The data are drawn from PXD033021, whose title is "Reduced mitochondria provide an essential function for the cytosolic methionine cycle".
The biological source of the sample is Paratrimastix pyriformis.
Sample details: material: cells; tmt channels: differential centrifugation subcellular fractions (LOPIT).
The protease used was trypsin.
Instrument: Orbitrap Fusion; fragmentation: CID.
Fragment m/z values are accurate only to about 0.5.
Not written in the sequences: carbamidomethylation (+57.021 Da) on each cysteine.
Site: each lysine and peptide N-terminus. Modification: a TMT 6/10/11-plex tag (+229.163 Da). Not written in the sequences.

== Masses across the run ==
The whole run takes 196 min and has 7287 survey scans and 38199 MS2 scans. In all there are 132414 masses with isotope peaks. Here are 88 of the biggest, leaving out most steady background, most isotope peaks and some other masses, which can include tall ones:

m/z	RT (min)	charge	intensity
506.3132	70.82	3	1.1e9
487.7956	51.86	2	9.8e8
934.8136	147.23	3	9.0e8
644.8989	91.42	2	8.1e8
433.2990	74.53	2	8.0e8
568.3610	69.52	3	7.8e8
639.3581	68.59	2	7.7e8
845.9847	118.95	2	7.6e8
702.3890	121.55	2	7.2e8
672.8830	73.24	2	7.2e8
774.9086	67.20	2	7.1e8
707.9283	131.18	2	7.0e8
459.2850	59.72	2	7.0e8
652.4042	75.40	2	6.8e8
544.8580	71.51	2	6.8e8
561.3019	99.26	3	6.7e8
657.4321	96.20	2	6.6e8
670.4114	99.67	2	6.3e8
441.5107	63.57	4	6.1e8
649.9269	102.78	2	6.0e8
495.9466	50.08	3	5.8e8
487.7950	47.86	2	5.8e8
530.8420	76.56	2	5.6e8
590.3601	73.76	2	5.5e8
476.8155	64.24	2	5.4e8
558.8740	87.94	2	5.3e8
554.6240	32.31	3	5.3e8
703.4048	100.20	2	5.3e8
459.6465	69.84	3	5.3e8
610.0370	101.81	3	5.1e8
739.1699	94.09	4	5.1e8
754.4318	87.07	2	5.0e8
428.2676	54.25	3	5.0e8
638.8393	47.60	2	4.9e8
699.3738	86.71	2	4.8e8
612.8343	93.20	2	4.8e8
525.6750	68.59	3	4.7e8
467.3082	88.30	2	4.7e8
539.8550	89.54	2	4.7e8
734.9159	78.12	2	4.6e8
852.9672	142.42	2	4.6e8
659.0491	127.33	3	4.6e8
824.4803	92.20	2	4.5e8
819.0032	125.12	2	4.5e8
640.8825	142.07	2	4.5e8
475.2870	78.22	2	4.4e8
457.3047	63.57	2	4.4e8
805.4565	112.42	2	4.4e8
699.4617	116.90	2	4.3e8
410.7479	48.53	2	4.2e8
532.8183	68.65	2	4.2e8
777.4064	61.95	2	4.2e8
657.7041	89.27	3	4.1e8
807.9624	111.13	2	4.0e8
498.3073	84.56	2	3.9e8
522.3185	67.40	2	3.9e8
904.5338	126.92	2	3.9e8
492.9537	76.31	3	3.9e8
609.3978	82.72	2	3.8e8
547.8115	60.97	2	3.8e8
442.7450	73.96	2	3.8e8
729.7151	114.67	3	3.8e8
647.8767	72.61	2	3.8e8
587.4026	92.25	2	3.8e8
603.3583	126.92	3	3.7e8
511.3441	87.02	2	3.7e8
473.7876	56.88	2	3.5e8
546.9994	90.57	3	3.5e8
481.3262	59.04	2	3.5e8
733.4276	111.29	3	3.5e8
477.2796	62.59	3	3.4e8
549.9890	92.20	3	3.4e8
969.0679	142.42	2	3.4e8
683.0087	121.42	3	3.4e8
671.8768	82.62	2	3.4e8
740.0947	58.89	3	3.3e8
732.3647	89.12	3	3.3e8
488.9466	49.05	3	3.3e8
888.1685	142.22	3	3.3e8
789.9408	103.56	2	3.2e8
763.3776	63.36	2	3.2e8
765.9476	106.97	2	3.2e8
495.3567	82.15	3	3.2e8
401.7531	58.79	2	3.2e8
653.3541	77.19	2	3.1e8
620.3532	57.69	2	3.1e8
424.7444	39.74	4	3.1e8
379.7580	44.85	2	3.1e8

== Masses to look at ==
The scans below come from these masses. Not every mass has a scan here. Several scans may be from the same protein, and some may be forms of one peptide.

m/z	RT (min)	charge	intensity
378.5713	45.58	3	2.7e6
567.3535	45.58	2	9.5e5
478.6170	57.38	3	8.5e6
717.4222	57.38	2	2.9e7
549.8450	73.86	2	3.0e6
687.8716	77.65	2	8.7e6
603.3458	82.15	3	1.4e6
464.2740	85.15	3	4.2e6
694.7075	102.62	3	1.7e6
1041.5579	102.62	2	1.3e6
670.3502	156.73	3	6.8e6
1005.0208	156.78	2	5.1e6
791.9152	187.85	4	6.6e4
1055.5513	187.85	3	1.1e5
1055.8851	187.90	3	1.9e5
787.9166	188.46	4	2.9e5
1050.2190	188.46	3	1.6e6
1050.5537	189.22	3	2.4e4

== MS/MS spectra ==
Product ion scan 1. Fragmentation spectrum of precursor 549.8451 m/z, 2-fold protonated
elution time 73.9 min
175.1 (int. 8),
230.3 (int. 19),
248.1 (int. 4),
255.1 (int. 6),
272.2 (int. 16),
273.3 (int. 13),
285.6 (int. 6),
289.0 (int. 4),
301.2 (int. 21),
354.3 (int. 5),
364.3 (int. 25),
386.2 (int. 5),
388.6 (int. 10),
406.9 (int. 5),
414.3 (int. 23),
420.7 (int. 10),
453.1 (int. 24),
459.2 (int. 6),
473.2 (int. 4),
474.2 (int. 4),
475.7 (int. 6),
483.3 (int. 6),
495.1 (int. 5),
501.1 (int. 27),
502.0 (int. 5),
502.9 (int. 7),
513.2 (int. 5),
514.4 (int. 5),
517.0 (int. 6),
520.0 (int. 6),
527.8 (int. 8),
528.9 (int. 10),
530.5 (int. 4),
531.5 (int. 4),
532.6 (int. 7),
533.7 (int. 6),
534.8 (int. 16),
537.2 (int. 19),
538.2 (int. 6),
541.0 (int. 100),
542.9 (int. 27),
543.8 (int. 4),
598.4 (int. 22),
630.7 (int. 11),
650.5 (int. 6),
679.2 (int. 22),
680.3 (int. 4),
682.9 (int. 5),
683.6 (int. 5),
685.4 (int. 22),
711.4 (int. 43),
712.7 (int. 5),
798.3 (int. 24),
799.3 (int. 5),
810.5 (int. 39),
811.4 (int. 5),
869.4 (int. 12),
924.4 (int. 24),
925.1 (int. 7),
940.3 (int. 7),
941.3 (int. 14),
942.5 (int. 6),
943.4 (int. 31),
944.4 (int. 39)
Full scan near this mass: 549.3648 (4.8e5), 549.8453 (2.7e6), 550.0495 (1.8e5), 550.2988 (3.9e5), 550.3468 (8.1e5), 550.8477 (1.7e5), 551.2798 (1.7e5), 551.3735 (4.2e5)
Peptide: ALSPLVNR
Reliability: confident, 99%
Other possibilities: none in contention
From: Narbonolide/10-deoxymethynolide synthase PikA1 (PAPYR_8948, A0ABQ8U9J5)
Fragment matches: 175.1 y1, 289.0 y2, 685.4 y6, 798.3 y7, 301.2 b1, 414.3 b2, 711.4 b5, 810.5 b6, 924.4 b7, 272.2 y2-NH3, 386.2 a2, 473.2 a3, 501.1 b3 or y4, 598.4 y5 or b4, 541.0 p-H2O++, 799.3 y7 M+1, 811.4 b6 M+1

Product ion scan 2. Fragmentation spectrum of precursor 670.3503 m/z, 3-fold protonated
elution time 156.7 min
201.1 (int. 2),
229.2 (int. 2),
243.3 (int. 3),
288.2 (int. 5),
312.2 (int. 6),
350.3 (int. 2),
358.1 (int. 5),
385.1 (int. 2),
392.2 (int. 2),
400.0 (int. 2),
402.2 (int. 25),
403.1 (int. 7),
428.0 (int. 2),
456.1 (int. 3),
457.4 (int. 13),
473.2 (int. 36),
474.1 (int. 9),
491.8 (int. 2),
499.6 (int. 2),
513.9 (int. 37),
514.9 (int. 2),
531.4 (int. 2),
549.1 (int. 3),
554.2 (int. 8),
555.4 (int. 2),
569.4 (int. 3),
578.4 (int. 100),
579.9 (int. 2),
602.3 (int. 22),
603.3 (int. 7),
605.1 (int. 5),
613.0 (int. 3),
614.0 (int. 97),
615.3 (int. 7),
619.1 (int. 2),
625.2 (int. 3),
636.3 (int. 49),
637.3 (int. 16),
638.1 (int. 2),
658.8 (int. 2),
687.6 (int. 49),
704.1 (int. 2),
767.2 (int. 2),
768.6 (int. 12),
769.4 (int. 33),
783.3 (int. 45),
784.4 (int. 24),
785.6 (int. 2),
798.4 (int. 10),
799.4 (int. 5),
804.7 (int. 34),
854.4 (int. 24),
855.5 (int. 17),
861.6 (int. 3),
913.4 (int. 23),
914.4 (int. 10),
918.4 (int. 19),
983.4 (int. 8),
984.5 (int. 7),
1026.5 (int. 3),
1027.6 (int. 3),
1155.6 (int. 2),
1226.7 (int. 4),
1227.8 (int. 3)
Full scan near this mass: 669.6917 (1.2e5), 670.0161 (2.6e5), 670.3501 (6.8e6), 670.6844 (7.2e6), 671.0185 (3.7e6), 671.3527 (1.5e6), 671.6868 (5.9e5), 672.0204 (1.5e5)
Peptide: DWAPVDLEAFYANLR
Reliability: confident, 99%
Other possibilities: none in contention
From: Narbonolide/10-deoxymethynolide synthase PikA1 (PAPYR_8948, A0ABQ8U9J5)
Fragment matches: 288.2 y2, 402.2 y3, 473.2 y4, 636.3 y5, 783.3 y6, 854.4 y7, 983.4 y8, 602.3 b3, 798.4 b5, 913.4 b6, 457.4 b6++, 1026.5 b7, 513.9 b7++, 1155.6 b8, 578.4 b8++, 614.0 b9++, 687.6 b10++, 769.4 b11++, 804.7 b12++, 861.6 b13++, 918.4 b14++, 456.1 y4-NH3, 569.4 b8-H2O++, 403.1 y3 M+1, 474.1 y4 M+1, 603.3 b3 M+1, 637.3 y5 M+1, 784.4 y6 M+1, 799.4 b5 M+1, 855.5 y7 M+1, 914.4 b6 M+1

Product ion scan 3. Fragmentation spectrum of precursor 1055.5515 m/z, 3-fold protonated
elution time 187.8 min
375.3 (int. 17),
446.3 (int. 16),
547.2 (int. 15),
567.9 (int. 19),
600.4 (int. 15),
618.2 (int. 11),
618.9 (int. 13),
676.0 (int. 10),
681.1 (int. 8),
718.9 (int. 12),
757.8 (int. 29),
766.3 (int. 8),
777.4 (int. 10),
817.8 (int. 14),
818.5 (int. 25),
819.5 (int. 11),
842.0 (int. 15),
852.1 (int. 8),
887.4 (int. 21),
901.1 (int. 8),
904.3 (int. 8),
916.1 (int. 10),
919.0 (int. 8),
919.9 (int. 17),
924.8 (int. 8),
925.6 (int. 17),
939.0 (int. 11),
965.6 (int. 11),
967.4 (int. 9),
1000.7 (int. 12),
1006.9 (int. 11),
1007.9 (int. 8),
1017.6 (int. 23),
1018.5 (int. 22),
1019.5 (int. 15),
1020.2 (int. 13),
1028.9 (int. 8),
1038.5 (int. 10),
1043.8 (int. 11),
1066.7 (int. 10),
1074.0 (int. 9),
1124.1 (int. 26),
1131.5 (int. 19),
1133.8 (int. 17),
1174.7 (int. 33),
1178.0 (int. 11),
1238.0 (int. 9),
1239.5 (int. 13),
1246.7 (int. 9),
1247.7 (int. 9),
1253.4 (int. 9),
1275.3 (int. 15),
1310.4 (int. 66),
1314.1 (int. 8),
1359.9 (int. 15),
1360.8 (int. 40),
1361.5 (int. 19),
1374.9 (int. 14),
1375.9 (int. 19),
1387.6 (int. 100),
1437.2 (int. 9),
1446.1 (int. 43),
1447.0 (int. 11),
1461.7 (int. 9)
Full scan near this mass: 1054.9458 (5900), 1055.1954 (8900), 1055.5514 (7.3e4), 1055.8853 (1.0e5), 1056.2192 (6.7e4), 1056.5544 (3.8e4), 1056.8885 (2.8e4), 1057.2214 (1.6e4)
Peptide: LADM[Oxidation]AAEEGLLTATSAGWLVTEAATAVTR
Reliability: confident, 99%
Other possibilities: none in contention
From: Narbonolide/10-deoxymethynolide synthase PikA1 (PAPYR_8948, A0ABQ8U9J5)
Fragment matches: 375.3 y3, 446.3 y4, 547.2 y5, 618.2 y6, 1131.5 y11, 1374.9 y13, 1446.1 y14, 817.8 y16++, 1246.7 b10, 924.8 b17++, 1017.6 b18++, 1074.0 b19++, 600.4 y6-H2O, 818.5 y8 or b6, 1247.7 b10 M+1, 1447.0 y14 M+1

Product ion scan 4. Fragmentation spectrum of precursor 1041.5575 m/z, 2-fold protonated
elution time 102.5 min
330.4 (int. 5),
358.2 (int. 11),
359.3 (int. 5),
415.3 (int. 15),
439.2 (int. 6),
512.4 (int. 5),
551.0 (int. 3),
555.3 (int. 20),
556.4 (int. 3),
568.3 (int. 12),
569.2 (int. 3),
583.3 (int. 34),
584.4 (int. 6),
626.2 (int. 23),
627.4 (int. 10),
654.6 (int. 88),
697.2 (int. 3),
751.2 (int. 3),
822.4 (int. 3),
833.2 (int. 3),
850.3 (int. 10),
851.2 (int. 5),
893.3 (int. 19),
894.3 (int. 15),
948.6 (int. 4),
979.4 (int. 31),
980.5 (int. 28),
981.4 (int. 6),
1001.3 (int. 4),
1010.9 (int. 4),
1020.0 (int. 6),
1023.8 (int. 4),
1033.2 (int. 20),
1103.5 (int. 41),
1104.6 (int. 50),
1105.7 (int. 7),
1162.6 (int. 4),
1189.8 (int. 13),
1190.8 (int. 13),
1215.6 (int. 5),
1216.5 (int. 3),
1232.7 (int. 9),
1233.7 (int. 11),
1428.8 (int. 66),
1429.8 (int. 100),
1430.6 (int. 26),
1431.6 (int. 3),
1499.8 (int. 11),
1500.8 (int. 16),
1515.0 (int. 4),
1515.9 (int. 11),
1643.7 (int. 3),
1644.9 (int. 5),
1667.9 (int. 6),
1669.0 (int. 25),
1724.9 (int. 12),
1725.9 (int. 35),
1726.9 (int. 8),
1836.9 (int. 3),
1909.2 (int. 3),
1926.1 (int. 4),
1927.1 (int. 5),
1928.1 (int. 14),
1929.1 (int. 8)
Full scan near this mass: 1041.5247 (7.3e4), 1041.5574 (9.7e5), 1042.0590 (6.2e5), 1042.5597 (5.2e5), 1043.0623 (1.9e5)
Peptide: QGPAAPVEPLPVEEYTR
Reliability: confident, 99%
Other possibilities: none in contention
From: Narbonolide/10-deoxymethynolide synthase PikA1 (PAPYR_8948, A0ABQ8U9J5)
Fragment matches: 439.2 y3, 568.3 y4, 697.2 y5, 893.3 y7, 1103.5 y9, 1232.7 y10, 1428.8 y12, 1499.8 y13, 1667.9 y15, 1724.9 y16, 358.2 b1, 415.3 b2, 512.4 b3, 583.3 b4, 654.6 b5, 850.3 b7, 979.4 b8, 1189.8 b10, 1515.0 b13, 1215.6 y10-NH3, 555.3 a4, 569.2 y4 M+1, 584.4 b4 M+1, 851.2 b7 M+1, 1216.5 y10-NH3 M+1

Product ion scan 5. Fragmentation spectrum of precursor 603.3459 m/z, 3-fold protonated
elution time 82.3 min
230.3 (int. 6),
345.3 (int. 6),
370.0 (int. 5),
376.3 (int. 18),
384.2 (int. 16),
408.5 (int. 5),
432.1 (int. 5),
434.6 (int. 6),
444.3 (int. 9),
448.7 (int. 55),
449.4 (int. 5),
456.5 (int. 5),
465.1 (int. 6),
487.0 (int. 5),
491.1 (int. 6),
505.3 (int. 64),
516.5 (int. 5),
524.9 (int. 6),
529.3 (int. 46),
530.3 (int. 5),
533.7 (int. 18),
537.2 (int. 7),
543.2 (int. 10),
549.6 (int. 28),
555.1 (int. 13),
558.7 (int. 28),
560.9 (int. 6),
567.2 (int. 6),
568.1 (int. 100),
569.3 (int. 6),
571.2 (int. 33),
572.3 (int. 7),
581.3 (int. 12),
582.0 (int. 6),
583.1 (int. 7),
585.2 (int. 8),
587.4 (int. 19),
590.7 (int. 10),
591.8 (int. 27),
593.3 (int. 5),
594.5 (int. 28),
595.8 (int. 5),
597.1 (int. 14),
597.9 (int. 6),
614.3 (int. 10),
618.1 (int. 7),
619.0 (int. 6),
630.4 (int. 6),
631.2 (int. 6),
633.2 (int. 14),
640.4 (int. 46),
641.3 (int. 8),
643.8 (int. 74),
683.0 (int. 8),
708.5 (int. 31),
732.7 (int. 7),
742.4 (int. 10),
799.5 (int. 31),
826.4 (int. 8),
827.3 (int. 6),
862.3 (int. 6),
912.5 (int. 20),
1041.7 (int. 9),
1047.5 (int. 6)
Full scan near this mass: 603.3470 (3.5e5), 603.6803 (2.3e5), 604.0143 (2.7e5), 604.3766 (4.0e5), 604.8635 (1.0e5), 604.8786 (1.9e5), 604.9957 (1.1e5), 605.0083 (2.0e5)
Peptide: LADTHEIGQAVVVAR
Reliability: confident, 99%
Other possibilities: none in contention
From: Narbonolide/10-deoxymethynolide synthase PikA1 (PAPYR_8948, A0ABQ8U9J5)
Fragment matches: 345.3 y3, 444.3 y4, 543.2 y5, 614.3 y6, 742.4 y7, 799.5 y8, 912.5 y9, 1041.7 y10, 640.4 y12++, 529.3 b3, 630.4 b4, 384.2 b5++, 448.7 b6++, 505.3 b7++, 533.7 b8++, 633.2 b10++, 683.0 b11++, 581.3 y11-NH3++ or y11-H2O++, 530.3 b3 M+1

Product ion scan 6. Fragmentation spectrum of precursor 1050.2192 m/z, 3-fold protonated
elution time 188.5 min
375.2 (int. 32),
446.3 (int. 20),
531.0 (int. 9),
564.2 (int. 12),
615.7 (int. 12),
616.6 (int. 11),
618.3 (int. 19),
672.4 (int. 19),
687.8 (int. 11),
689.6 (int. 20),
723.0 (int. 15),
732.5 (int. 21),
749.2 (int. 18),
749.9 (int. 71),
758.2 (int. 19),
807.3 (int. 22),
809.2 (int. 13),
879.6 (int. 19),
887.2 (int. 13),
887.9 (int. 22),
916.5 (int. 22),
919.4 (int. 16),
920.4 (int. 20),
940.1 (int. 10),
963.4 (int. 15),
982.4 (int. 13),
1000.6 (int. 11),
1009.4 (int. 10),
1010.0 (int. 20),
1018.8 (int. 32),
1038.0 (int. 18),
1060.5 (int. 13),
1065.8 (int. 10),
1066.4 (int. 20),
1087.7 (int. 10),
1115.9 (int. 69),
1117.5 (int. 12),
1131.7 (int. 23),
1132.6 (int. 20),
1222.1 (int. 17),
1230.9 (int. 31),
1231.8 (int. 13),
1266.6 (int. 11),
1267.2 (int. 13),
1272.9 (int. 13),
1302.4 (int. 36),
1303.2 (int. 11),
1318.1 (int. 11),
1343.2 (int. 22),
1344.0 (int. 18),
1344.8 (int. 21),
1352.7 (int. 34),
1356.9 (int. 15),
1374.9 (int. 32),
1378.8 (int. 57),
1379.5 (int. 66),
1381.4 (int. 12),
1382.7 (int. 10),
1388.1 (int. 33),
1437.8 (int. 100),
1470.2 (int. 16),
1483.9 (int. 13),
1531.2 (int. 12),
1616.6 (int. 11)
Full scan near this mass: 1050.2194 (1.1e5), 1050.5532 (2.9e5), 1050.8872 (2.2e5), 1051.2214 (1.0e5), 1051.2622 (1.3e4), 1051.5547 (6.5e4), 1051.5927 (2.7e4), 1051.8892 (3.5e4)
Compared with scan 3, this peptide measures about 16.00 Da lighter. The peaks in common include scan 3's y3, y4, y6, y11 and y13. Moved by the same mass, divided by the ion's charge: scan 3's b17++ to 916.5, b18++ to 1010.0, b19++ to 1066.4.
Peptide: LADMAAEEGLLTATSAGWLVTEAATAVTR
Reliability: confident, 99%
Other possibilities: none in contention
From: Narbonolide/10-deoxymethynolide synthase PikA1 (PAPYR_8948, A0ABQ8U9J5)
Fragment matches: 375.2 y3, 446.3 y4, 618.3 y6, 689.6 y7, 919.4 y9, 1018.8 y10, 1131.7 y11, 1318.1 y12, 1374.9 y13, 1060.5 b8, 1117.5 b9, 887.9 b16++, 916.5 b17++, 1010.0 b18++, 1066.4 b19++, 1115.9 b20++, 1266.6 b23++, 1388.1 b26++, 1356.9 y13-H2O, 1343.2 b25-H2O++, 1378.8 b26-H2O++, 672.4 y7-NH3 or b11++, 1000.6 y10-H2O or b18-H2O++, 1230.9 b22++ or b10, 1132.6 y11 M+1

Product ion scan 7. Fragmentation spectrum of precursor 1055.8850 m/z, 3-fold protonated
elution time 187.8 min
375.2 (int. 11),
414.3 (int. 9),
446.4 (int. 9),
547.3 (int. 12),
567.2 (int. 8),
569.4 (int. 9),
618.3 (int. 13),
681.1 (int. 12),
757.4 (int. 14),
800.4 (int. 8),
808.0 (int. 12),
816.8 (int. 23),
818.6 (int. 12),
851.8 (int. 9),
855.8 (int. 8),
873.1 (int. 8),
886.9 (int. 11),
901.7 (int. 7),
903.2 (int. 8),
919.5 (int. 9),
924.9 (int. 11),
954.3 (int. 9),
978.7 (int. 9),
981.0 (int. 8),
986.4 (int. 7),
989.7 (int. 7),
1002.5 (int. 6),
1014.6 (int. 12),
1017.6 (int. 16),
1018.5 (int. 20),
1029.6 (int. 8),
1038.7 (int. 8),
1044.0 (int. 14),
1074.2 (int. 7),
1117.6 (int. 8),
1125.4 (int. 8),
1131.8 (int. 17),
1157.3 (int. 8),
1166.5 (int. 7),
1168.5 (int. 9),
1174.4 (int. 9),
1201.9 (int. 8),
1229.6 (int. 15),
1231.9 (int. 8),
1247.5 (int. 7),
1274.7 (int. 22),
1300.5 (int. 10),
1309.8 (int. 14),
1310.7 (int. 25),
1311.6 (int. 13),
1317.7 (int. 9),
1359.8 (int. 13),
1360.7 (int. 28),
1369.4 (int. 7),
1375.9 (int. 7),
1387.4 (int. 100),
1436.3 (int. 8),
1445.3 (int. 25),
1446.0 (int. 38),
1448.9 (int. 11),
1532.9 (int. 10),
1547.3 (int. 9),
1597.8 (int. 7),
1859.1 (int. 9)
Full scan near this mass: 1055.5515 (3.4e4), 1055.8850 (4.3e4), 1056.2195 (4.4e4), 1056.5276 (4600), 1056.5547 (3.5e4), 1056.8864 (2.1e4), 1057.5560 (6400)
Peptide: LADM[Oxidation]AAEEGLLTATSAGWLVTEAATAVTR isolated at M+1
Reliability: probable, 90%
Other possibilities: none in contention
From: Narbonolide/10-deoxymethynolide synthase PikA1 (PAPYR_8948, A0ABQ8U9J5)
Fragment matches: 375.2 y3, 446.4 y4, 547.3 y5, 618.3 y6, 919.5 y9, 1018.5 y10, 1131.8 y11, 1317.7 y12, 1446.0 y14, 1532.9 y15, 414.3 b2, 1359.8 b11, 816.8 b14++, 924.9 b17++, 1017.6 b18++, 1074.2 b19++, 1360.7 b25++, 1445.3 b27++, 901.7 y9-H2O, 808.0 b14-H2O++, 851.8 b15-H2O++, 886.9 b16-H2O++, 1436.3 b27-H2O++, 818.6 y8 or b6, 1174.4 y23++ or b21++, 1229.6 b22-H2O++ or b10-NH3, 1309.8 b24++ or y26-H2O++

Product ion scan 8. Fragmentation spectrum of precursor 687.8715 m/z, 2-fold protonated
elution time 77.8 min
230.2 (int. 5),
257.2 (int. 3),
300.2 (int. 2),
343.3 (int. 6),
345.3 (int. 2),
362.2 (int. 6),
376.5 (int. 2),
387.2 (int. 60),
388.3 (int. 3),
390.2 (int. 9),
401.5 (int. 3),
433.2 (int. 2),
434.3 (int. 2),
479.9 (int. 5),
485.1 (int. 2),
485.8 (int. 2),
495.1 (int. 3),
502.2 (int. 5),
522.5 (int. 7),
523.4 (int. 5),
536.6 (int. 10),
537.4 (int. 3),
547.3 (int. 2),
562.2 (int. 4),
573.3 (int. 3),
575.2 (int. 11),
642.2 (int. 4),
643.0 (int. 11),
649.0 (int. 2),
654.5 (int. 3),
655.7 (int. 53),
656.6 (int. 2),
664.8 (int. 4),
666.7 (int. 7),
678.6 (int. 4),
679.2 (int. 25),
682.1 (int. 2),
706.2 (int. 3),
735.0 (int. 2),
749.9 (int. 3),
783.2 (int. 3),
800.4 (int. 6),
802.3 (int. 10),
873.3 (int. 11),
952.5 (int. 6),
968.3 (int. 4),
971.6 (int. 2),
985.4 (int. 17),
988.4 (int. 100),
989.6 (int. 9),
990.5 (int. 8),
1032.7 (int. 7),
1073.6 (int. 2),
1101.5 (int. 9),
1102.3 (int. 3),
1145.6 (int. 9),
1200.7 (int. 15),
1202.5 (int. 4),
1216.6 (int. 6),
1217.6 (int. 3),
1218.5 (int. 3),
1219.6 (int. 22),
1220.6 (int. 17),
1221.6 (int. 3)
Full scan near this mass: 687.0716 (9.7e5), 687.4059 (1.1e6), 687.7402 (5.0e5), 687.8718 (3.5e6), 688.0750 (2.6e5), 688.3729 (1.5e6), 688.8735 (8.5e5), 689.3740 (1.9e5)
Peptide: CGQNLADIVR
Reliability: confident, 99%
Other possibilities: none in contention
From: Narbonolide/10-deoxymethynolide synthase PikA1 (PAPYR_8948, A0ABQ8U9J5)
Fragment matches: 387.2 y3, 502.2 y4, 573.3 y5, 800.4 y7, 985.4 y9, 390.2 b1, 575.2 b3, 802.3 b5, 873.3 b6, 988.4 b7, 1101.5 b8, 1200.7 b9, 257.2 y2-NH3, 362.2 a1, 547.3 a3, 388.3 y3 M+1

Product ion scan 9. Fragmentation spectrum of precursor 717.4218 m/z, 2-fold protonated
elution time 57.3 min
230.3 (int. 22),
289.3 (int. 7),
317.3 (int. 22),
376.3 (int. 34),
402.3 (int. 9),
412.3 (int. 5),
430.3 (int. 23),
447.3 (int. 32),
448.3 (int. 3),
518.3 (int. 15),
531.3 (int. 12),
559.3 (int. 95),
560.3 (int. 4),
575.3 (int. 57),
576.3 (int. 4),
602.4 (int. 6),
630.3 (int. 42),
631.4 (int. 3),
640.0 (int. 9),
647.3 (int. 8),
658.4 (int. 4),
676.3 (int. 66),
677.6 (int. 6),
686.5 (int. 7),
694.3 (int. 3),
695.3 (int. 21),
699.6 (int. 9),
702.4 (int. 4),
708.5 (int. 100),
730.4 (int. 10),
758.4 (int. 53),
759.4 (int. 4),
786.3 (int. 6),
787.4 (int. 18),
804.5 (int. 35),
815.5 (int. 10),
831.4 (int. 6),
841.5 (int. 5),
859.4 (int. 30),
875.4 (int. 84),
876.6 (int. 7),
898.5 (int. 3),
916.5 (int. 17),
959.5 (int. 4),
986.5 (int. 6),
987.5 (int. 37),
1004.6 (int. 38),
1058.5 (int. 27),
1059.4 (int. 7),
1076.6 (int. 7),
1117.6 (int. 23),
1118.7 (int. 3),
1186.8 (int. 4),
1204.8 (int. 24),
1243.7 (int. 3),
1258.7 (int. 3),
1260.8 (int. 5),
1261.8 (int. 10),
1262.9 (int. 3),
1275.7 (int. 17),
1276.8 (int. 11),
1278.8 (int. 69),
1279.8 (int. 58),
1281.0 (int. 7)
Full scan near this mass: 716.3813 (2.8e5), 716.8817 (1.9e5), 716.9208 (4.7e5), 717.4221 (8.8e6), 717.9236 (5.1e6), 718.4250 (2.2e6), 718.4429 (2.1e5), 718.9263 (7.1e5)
Peptide: SLEAQTGAAK
Reliability: confident, 99%
Other possibilities: none in contention
From: Narbonolide/10-deoxymethynolide synthase PikA1 (PAPYR_8948, A0ABQ8U9J5)
Fragment matches: 376.3 y1, 447.3 y2, 518.3 y3, 575.3 y4, 676.3 y5, 804.5 y6, 875.4 y7, 1004.6 y8, 1117.6 y9, 317.3 b1, 430.3 b2, 559.3 b3, 630.3 b4, 758.4 b5, 859.4 b6, 916.5 b7, 987.5 b8, 1058.5 b9, 658.4 y5-H2O, 787.4 y6-NH3, 986.5 y8-H2O, 412.3 b2-H2O, 841.5 b6-H2O, 898.5 b7-H2O, 289.3 a1, 402.3 a2, 531.3 a3, 602.4 a4, 730.4 a5, 831.4 a6, 959.5 a8, 708.5 p-H2O++, 448.3 y2 M+1, 560.3 b3 M+1, 576.3 y4 M+1, 631.4 b4 M+1, 759.4 b5 M+1, 876.6 y7 M+1, 1059.4 b9 M+1, 1118.7 y9 M+1

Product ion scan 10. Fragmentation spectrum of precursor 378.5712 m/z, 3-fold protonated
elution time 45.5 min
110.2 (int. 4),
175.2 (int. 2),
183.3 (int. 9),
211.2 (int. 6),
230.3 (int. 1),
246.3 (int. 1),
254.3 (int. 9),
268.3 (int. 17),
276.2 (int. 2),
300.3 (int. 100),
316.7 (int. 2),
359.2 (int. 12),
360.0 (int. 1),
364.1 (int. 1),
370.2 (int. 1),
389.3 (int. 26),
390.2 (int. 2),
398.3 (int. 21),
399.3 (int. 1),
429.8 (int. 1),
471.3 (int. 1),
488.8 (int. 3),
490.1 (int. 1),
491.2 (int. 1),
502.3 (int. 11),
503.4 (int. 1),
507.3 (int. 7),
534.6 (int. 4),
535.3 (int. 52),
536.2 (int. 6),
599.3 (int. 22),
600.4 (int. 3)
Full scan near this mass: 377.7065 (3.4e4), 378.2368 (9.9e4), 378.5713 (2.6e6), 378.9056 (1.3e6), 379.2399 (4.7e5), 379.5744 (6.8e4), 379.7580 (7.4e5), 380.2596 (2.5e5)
Peptide: PAHPLLTR
Reliability: confident, 99%
Other possibilities: none in contention
From: Narbonolide/10-deoxymethynolide synthase PikA1 (PAPYR_8948, A0ABQ8U9J5)
Fragment matches: 276.2 y2, 389.3 y3, 502.3 y4, 599.3 y5, 300.3 y5++, 398.3 b2, 535.3 b3, 268.3 b3++, 316.7 b4++, 507.3 a3, 110.2 imm(H), 390.2 y3 M+1, 399.3 b2 M+1, 503.4 y4 M+1, 536.2 b3 M+1, 600.4 y5 M+1

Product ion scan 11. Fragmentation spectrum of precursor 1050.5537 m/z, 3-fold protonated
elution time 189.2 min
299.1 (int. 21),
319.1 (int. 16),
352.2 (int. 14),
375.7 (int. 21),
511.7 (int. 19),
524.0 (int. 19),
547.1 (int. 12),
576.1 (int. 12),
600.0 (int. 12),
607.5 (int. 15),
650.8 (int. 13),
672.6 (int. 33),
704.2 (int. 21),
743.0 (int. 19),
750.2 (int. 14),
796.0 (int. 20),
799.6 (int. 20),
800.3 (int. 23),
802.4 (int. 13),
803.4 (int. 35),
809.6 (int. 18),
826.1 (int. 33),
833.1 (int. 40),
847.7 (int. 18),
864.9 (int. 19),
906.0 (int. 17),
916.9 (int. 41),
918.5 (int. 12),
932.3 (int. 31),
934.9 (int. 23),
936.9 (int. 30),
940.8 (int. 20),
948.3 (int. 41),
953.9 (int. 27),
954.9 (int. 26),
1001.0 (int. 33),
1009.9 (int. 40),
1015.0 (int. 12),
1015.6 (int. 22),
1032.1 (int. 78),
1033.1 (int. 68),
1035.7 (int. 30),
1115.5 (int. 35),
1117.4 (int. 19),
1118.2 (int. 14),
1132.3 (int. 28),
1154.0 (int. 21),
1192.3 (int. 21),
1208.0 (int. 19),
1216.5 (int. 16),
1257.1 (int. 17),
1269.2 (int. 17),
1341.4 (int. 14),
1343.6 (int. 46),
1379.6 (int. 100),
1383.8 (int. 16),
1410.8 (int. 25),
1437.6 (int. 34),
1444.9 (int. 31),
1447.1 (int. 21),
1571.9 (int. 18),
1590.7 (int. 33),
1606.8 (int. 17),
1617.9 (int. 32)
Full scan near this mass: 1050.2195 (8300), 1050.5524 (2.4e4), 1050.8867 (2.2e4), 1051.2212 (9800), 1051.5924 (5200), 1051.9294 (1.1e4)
Peptide: LADMAAEEGLLTATSAGWLVTEAATAVTR isolated at M+1
Reliability: possible, 60%
Other possibilities: none of these [possible, 40%]
From: Narbonolide/10-deoxymethynolide synthase PikA1 (PAPYR_8948, A0ABQ8U9J5), if the peptide is right
Fragment matches: 547.1 y5, 802.4 b6, 1117.4 b9, 1343.6 b11, 1444.9 b12, 916.9 b17++, 1009.9 b18++, 1115.5 b20++, 1437.6 b27++, 1118.2 b9 M+1

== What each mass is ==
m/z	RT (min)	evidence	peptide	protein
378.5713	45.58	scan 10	PAHPLLTR	Narbonolide/10-deoxymethynolide synthase PikA1 (A0ABQ8U9J5)
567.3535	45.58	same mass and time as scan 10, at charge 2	PAHPLLTR	Narbonolide/10-deoxymethynolide synthase PikA1 (A0ABQ8U9J5)
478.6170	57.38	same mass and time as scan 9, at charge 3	SLEAQTGAAK	Narbonolide/10-deoxymethynolide synthase PikA1 (A0ABQ8U9J5)
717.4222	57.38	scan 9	SLEAQTGAAK	Narbonolide/10-deoxymethynolide synthase PikA1 (A0ABQ8U9J5)
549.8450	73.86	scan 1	ALSPLVNR	Narbonolide/10-deoxymethynolide synthase PikA1 (A0ABQ8U9J5)
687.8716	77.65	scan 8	CGQNLADIVR	Narbonolide/10-deoxymethynolide synthase PikA1 (A0ABQ8U9J5)
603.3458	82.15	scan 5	LADTHEIGQAVVVAR	Narbonolide/10-deoxymethynolide synthase PikA1 (A0ABQ8U9J5)
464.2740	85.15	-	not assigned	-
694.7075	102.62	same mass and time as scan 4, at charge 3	QGPAAPVEPLPVEEYTR	Narbonolide/10-deoxymethynolide synthase PikA1 (A0ABQ8U9J5)
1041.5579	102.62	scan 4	QGPAAPVEPLPVEEYTR	Narbonolide/10-deoxymethynolide synthase PikA1 (A0ABQ8U9J5)
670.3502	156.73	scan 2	DWAPVDLEAFYANLR	Narbonolide/10-deoxymethynolide synthase PikA1 (A0ABQ8U9J5)
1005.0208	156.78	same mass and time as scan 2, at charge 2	DWAPVDLEAFYANLR	Narbonolide/10-deoxymethynolide synthase PikA1 (A0ABQ8U9J5)
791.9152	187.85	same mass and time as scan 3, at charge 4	LADM[Oxidation]AAEEGLLTATSAGWLVTEAATAVTR	Narbonolide/10-deoxymethynolide synthase PikA1 (A0ABQ8U9J5)
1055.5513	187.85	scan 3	LADM[Oxidation]AAEEGLLTATSAGWLVTEAATAVTR	Narbonolide/10-deoxymethynolide synthase PikA1 (A0ABQ8U9J5)
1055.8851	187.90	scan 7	LADM[Oxidation]AAEEGLLTATSAGWLVTEAATAVTR isolated at M+1	Narbonolide/10-deoxymethynolide synthase PikA1 (A0ABQ8U9J5)
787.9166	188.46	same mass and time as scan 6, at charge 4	LADMAAEEGLLTATSAGWLVTEAATAVTR	Narbonolide/10-deoxymethynolide synthase PikA1 (A0ABQ8U9J5)
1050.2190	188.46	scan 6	LADMAAEEGLLTATSAGWLVTEAATAVTR	Narbonolide/10-deoxymethynolide synthase PikA1 (A0ABQ8U9J5)
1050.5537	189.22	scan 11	LADMAAEEGLLTATSAGWLVTEAATAVTR isolated at M+1 (uncertain)	Narbonolide/10-deoxymethynolide synthase PikA1 (A0ABQ8U9J5), if the peptide is right

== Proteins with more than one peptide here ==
- Scans 1, 2, 3, 4, 5, 6, 7, 8, 9 and 10: 8 peptides of Narbonolide/10-deoxymethynolide synthase PikA1 (PAPYR_8948, A0ABQ8U9J5). These scans cover residues 3888-3919, 4062-4071, 4127-4134, 4181-4209, 4236-4245, 4439-4446 and 4467-4481 of its 17079 residues. Scan 11 may belong here too.